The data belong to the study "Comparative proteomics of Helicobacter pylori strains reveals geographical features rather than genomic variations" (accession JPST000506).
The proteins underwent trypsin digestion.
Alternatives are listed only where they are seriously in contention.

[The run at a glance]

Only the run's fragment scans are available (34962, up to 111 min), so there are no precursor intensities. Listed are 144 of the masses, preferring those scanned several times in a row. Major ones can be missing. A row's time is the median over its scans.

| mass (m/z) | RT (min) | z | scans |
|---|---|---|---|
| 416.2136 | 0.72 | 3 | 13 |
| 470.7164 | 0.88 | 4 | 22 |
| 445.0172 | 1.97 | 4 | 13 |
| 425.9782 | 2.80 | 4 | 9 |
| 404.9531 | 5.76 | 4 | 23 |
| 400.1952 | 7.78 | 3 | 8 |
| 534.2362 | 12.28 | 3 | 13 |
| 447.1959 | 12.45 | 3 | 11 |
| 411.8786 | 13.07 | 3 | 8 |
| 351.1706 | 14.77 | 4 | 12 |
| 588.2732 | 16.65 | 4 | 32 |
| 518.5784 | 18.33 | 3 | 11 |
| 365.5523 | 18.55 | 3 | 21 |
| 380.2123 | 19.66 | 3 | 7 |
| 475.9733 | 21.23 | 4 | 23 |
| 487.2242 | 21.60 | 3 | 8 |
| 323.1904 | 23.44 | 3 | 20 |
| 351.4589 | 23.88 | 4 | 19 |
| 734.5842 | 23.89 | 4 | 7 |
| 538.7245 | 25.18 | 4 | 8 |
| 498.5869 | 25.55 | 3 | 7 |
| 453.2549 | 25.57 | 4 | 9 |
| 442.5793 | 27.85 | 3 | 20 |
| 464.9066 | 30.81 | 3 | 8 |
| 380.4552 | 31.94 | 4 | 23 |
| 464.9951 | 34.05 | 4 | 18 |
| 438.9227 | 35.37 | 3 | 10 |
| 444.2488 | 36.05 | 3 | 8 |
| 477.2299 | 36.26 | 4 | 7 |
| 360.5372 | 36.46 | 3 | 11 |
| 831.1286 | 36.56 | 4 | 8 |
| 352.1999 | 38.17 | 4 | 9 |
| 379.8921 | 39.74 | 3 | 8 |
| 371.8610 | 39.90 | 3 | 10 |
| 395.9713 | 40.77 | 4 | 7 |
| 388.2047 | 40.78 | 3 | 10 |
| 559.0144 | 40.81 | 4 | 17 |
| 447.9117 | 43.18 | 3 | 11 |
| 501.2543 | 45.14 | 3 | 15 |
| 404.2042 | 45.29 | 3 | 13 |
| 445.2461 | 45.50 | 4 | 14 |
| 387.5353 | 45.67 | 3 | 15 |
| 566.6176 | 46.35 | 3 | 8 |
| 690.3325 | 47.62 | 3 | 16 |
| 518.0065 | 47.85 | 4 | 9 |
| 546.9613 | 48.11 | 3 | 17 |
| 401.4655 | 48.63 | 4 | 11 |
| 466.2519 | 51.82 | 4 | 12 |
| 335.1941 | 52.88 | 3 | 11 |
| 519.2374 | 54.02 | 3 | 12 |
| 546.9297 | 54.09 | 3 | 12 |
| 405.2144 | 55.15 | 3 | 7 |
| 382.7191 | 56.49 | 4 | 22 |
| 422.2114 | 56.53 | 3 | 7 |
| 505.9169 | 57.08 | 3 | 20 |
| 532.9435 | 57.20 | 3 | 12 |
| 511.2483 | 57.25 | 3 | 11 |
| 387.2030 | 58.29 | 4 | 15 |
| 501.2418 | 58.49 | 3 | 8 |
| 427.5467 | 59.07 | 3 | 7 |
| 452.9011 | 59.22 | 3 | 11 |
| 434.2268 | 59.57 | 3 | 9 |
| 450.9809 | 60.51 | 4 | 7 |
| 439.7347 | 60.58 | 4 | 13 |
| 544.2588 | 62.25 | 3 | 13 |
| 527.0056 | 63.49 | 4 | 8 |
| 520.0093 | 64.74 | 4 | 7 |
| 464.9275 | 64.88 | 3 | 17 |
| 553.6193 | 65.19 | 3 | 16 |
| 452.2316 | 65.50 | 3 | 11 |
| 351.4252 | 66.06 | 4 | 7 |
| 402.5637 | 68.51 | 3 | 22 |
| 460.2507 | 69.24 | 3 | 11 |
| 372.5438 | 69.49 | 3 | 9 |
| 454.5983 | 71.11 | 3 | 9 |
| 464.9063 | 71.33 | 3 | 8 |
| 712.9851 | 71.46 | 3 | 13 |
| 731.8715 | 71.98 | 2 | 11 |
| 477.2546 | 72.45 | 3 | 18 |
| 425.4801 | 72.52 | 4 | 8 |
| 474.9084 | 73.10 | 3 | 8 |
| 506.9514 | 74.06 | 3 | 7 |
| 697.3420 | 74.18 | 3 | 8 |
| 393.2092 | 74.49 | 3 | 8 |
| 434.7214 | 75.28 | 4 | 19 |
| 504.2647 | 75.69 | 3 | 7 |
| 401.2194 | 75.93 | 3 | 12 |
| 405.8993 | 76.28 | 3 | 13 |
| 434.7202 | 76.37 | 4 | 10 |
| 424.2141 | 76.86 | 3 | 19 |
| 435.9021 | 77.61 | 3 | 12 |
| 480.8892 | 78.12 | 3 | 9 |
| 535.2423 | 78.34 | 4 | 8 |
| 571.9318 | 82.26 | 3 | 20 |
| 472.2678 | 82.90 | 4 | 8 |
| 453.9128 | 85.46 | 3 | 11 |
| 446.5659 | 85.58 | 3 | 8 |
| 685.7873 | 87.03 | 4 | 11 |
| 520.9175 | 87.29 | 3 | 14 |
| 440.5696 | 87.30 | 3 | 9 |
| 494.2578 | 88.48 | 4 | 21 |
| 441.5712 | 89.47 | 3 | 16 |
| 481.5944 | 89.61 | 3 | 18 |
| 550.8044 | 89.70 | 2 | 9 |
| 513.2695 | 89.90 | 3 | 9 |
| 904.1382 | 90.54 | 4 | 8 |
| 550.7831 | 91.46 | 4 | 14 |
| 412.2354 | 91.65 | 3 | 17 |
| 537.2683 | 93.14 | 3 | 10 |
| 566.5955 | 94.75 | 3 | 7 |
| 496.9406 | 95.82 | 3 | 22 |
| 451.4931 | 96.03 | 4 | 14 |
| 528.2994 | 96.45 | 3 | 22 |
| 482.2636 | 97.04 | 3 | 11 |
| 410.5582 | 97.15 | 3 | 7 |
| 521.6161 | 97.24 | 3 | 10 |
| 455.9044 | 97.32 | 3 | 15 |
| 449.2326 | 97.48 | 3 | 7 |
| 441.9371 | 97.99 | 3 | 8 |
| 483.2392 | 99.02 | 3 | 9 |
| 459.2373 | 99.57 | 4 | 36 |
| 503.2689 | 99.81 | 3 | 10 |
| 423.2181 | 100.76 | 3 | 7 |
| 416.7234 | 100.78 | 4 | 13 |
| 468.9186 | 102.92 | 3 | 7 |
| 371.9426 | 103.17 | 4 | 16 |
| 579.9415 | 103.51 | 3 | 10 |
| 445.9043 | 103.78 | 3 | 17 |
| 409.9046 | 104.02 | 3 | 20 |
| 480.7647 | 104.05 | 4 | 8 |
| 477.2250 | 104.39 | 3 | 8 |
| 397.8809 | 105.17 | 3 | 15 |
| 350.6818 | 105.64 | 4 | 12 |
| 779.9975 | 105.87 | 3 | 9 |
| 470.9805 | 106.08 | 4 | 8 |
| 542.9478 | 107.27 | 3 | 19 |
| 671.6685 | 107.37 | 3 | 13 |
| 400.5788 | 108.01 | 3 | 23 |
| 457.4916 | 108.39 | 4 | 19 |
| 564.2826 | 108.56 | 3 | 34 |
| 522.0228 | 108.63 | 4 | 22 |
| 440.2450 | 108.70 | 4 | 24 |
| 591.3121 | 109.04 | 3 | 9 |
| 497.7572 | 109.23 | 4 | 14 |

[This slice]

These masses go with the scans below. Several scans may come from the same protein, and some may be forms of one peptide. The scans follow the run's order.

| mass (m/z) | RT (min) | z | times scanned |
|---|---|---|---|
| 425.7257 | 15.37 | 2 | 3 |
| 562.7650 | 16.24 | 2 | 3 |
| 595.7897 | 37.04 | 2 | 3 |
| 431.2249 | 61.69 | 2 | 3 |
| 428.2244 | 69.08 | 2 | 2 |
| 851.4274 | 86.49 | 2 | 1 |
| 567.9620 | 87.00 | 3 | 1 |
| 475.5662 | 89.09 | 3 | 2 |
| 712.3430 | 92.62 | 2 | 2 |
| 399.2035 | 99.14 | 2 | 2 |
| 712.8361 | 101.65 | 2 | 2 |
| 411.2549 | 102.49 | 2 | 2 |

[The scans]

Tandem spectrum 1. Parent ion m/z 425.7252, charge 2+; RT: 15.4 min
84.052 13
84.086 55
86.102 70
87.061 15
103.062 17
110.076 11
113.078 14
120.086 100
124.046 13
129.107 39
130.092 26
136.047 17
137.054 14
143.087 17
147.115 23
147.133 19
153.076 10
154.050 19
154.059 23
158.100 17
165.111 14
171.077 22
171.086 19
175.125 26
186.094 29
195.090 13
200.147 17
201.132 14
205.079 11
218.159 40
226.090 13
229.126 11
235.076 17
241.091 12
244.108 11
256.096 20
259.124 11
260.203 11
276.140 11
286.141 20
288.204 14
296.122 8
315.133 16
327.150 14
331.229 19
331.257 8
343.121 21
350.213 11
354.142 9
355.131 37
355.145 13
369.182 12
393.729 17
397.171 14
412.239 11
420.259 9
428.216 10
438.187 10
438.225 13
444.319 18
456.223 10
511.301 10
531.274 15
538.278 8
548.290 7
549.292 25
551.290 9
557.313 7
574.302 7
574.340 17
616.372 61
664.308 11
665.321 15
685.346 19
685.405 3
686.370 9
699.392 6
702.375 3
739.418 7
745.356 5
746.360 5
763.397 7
Call: SM(ox)GDLLAK
Reliability: 90%
Assignments: 147.12 = y1, 331.23 = y3, 444.32 = y4, 616.37 = y6, 763.40 = y7, 235.08 = b2, 171.08 = b2-CH4SO

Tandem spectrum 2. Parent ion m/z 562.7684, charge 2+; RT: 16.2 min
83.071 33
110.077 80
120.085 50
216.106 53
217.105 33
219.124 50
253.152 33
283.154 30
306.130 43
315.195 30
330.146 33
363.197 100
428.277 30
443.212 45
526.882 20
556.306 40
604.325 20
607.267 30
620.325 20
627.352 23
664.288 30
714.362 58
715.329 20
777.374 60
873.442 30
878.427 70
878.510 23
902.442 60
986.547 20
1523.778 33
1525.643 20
Call: M(ox)VTLGEDTSR
Reliability: 99%
Assignments: 363.20 = y3, 607.27 = y5, 664.29 = y6, 777.37 = y7, 878.43 = y8, 330.15 = b3-H2O

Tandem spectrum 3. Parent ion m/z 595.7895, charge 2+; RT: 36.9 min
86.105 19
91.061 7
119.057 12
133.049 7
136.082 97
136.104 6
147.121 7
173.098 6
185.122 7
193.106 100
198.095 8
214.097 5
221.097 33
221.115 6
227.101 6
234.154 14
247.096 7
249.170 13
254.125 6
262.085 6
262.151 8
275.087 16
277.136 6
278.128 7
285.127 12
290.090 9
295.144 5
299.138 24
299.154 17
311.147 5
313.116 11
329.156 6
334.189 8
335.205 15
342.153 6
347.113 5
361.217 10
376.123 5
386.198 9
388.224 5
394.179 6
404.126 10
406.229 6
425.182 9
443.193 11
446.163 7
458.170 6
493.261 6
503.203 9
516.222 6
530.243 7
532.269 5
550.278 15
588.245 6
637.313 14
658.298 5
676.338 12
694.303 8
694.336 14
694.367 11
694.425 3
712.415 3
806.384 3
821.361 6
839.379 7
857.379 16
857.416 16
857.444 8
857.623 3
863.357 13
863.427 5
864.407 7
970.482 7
Call: GYLYGSGSATSK
Reliability: 90%
Assignments: 406.23 = y4, 493.26 = y5, 550.28 = y6, 637.31 = y7, 694.34 = y8, 970.48 = y10, 532.27 = y6-H2O

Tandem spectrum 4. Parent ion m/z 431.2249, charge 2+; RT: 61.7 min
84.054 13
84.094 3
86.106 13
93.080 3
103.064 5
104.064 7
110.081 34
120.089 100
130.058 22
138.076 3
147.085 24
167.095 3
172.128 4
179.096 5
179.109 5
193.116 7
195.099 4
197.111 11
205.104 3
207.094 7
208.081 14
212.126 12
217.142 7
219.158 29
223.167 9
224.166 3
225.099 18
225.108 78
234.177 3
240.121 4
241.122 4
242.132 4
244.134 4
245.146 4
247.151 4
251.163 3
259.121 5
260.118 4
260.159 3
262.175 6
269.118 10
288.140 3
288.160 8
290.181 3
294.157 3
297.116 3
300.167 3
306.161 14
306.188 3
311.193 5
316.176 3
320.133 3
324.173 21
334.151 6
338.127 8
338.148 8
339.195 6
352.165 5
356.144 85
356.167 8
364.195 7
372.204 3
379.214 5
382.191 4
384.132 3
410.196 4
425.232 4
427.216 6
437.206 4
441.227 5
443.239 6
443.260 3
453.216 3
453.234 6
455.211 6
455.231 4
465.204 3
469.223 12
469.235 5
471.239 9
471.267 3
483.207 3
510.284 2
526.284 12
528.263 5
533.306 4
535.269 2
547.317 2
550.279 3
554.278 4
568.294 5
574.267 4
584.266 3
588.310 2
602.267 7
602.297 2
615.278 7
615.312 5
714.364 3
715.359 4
Call: FVSHMLQ
Reliability: 90%
Assignments: 260.16 = y2, 528.26 = y4, 714.36 = y6, 471.24 = b4, 602.27 = b5, 715.36 = b6, 453.22 = b4-H2O, 584.27 = b5-H2O, 443.24 = a4

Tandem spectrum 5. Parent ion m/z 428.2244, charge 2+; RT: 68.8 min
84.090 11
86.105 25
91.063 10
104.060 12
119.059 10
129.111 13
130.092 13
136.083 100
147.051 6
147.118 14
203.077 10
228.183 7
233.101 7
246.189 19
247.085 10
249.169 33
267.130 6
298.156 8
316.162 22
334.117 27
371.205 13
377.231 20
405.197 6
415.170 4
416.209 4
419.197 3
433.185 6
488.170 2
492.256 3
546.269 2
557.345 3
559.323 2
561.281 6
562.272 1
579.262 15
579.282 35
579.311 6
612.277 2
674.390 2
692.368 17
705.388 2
Call: YLSDMVK
Reliability: 90%
Assignments: 492.26 = y4, 579.28 = y5, 692.37 = y6, 561.28 = y5-H2O

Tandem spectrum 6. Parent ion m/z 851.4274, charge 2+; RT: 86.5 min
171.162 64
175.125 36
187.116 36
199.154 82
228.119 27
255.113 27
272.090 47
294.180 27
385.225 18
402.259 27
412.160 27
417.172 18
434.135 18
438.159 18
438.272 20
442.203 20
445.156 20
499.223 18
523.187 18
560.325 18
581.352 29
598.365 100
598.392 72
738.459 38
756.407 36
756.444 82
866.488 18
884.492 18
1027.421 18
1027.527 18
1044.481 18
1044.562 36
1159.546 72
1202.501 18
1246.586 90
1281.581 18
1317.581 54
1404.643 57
Call: VVVSASDC(cam)QGTPVLNR
Reliability: 90%
Assignments: 598.37 = y5, 756.44 = y7, 884.49 = y8, 1159.55 = y10, 1246.59 = y11, 1404.64 = y13, 385.23 = y3-NH3, 581.35 = y5-NH3, 866.49 = y8-H2O, 438.27 = b5-H2O, 434.14 = int(ASDC(cam))

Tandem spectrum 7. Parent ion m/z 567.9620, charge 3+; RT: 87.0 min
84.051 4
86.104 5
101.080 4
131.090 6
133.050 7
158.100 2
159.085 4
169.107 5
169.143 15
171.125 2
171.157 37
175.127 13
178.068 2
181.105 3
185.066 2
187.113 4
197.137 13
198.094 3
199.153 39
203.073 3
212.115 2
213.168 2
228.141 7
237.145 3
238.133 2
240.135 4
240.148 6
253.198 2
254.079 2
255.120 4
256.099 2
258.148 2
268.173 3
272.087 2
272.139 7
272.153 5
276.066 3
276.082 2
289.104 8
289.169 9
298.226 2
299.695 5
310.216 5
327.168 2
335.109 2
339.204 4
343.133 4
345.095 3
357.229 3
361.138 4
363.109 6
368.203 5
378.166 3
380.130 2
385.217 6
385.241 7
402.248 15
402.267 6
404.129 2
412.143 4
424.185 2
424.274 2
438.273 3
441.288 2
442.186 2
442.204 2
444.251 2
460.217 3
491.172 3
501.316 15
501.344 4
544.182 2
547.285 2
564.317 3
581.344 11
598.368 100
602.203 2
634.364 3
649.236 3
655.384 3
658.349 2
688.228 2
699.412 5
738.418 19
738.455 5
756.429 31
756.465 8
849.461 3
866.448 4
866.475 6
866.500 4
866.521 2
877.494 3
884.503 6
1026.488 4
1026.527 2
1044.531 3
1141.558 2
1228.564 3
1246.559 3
The same neutral mass as scan 6, in a different charge state. The peaks in common include that scan's y5, y7 and y8.
Call: VVVSASDC(cam)QGTPVLNR
Reliability: 99%
Assignments: 402.25 = y3, 501.32 = y4, 598.37 = y5, 699.41 = y6, 756.43 = y7, 884.50 = y8, 1044.53 = y9, 385.24 = b4, 658.35 = b7, 272.14 = y2-NH3, 385.22 = y3-NH3, 581.34 = y5-NH3, 738.42 = y7-H2O, 866.48 = y8-H2O, 1026.53 = y9-H2O, 1141.56 = y10-H2O, 1228.56 = y11-H2O, 438.27 = b5-H2O, 240.14 = int(VSA-H2O), 258.15 = int(VSA), 310.22 = int(PVL), 361.14 = int(SASD)

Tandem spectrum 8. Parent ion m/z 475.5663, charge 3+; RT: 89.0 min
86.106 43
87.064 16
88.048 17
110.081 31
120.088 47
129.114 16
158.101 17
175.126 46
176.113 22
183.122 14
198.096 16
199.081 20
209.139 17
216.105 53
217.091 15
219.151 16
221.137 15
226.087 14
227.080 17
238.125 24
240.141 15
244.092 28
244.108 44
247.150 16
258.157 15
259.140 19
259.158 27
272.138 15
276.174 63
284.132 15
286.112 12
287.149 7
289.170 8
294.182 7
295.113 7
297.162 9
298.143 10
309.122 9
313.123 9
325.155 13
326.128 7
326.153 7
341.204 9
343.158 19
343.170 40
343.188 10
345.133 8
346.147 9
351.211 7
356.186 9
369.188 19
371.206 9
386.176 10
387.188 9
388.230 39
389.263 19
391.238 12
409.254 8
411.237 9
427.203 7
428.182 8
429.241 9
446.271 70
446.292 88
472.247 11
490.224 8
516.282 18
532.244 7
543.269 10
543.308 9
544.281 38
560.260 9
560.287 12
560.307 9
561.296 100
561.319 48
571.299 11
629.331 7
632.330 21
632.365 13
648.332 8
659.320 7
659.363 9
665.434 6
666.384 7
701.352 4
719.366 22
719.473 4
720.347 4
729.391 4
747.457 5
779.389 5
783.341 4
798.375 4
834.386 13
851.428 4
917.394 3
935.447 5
Call: NEVFTDSAN(deam)GITR
Reliability: 99%
Assignments: 446.27 = y4, 561.30 = y5, 632.33 = y6, 719.37 = y7, 834.39 = y8, 935.45 = y9, 244.09 = b2, 343.16 = b3, 490.22 = b4, 258.16 = y2-H2O, 259.14 = y2-NH3, 429.24 = y4-NH3, 544.28 = y5-NH3, 701.35 = y7-H2O, 325.16 = b3-H2O, 326.13 = b3-NH3, 387.19 = int(N(deam)GIT), 129.11 = imm R

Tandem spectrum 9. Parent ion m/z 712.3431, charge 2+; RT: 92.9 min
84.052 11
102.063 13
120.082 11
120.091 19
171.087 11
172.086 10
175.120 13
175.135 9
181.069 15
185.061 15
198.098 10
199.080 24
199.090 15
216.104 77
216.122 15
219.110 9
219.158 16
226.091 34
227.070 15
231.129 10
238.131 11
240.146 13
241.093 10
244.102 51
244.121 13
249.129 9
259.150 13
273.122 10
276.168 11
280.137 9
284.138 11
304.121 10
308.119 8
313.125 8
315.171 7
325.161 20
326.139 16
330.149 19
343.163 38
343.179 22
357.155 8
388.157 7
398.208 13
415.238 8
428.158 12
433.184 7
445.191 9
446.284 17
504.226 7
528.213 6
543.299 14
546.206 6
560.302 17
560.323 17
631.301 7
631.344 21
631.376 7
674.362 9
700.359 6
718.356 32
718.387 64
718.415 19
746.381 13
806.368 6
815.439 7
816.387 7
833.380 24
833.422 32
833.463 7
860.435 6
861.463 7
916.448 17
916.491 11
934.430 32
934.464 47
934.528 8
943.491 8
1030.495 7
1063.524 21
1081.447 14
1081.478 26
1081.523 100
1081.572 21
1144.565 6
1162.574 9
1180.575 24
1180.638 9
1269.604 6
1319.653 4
Call: NEVFTDSANGITR
Reliability: 99%
Assignments: 175.12 = y1, 276.17 = y2, 560.32 = y5, 631.34 = y6, 718.39 = y7, 833.42 = y8, 934.46 = y9, 1081.52 = y10, 1180.58 = y11, 343.16 = b3, 543.30 = y5-NH3, 816.39 = y8-NH3, 916.45 = y9-H2O, 1063.52 = y10-H2O, 1162.57 = y11-H2O, 227.07 = b2-NH3, 326.14 = b3-NH3, 315.17 = a3, 273.12 = int(SAN), 120.08 = imm F

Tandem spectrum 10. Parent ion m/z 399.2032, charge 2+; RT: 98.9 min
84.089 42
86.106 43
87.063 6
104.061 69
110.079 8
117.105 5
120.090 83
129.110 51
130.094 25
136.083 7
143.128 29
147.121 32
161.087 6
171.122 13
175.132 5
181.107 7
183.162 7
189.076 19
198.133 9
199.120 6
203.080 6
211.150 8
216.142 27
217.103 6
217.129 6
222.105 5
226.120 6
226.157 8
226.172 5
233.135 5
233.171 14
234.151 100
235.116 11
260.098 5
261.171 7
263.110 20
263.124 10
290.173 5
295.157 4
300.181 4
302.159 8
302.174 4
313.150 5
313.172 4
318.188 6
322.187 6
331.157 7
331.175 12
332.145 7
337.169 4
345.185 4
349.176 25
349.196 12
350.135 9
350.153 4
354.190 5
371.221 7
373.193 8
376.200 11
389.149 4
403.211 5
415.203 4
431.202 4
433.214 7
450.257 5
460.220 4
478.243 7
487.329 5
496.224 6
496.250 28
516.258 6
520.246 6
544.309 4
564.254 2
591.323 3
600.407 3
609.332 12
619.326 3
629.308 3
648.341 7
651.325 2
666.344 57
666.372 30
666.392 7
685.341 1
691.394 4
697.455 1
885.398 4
Call: MGLFDSK
Reliability: 90%
Assignments: 234.15 = y2, 349.18 = y3, 496.25 = y4, 609.33 = y5, 666.34 = y6, 302.16 = b3, 564.25 = b5, 332.15 = y3-NH3, 478.24 = y4-H2O, 591.32 = y5-H2O, 648.34 = y6-H2O

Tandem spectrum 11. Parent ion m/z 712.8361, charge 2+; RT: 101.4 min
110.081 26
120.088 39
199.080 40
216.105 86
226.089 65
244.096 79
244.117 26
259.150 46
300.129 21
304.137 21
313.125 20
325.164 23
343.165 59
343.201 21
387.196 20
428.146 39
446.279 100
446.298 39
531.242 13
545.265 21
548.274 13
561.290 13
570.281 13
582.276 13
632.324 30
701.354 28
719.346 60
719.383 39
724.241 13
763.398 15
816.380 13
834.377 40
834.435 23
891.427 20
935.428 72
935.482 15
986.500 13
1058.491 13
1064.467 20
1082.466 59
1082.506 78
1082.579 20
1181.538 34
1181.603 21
The same neutral mass as scan 8, in a different charge state, but 12 min later. The peaks in common include scan 8's b2, b3, y4, y5, y6 and y9.
Call: NEVFTDSAN(deam)GITR
Reliability: 98%
Assignments: 446.28 = y4, 561.29 = y5, 632.32 = y6, 935.43 = y9, 1082.51 = y10, 1181.60 = y11, 244.10 = b2, 343.17 = b3, 701.35 = y7-H2O, 816.38 = y8-H2O

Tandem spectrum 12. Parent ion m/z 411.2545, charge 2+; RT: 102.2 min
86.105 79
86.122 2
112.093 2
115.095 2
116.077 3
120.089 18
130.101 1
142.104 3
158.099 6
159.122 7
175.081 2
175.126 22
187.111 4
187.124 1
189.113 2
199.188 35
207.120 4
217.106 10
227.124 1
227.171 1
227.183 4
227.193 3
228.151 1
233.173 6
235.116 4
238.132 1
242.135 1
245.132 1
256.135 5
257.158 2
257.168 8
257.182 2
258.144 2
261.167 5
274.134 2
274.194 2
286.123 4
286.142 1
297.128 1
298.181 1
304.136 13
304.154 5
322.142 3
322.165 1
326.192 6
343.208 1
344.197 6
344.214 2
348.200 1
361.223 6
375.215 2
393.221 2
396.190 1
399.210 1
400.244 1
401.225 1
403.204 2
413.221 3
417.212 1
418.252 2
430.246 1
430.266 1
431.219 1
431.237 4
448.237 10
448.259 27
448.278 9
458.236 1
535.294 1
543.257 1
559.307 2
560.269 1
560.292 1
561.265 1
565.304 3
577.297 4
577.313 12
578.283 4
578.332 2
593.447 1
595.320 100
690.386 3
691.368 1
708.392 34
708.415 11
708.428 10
Call: ILFSSVR
Reliability: 98%
Assignments: 274.19 = y2, 361.22 = y3, 448.26 = y4, 595.32 = y5, 708.42 = y6, 227.17 = b2, 257.16 = y2-NH3, 343.21 = y3-H2O, 344.20 = y3-NH3, 430.25 = y4-H2O, 431.22 = y4-NH3, 577.31 = y5-H2O, 578.28 = y5-NH3, 690.39 = y6-H2O, 691.37 = y6-NH3, 322.14 = int(FSS)

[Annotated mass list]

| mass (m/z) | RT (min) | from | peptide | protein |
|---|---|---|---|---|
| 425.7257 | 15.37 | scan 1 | SM(ox)GDLLAK | LPP20 family lipoprotein (A0A438QEL2) |
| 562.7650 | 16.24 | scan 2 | M(ox)VTLGEDTSR | ygiC |
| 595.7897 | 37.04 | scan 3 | GYLYGSGSATSK | LPP20 family lipoprotein (A0A438QEL2) |
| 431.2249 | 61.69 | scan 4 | FVSHMLQ | ygiC |
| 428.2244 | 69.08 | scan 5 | YLSDMVK | mreB |
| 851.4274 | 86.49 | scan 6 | VVVSASDC(cam)QGTPVLNR | LPP20 family lipoprotein (A0A438QEL2) |
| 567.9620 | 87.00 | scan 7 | VVVSASDC(cam)QGTPVLNR | LPP20 family lipoprotein (A0A438QEL2) |
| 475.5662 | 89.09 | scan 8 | NEVFTDSAN(deam)GITR | LPP20 family lipoprotein (A0A438QEL2) |
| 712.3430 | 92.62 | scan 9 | NEVFTDSANGITR | LPP20 family lipoprotein (A0A438QEL2) |
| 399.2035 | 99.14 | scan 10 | MGLFDSK | mreB |
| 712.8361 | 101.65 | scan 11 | NEVFTDSAN(deam)GITR | LPP20 family lipoprotein (A0A438QEL2) |
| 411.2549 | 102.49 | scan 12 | ILFSSVR | ygiC |

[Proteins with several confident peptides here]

- Scans 1, 3, 6, 7, 8, 9 and 11: 4 peptides of LPP20 family lipoprotein (ECC12_00550, A0A438QEL2). These scans cover residues 36-47, 157-164, 235-247 and 250-265 of its 303 residues.
- Scans 2, 4 and 12: 3 peptides of Acid--amine ligase YgiC (ygiC, A0AAD1G4H9). These scans cover residues 159-168, 178-184 and 384-390 of its 390 residues.
- Scans 5 and 10: 2 peptides of Cell shape-determining protein MreB (mreB, A0A2A6WC03). These scans cover residues 44-50 and 307-313 of its 347 residues.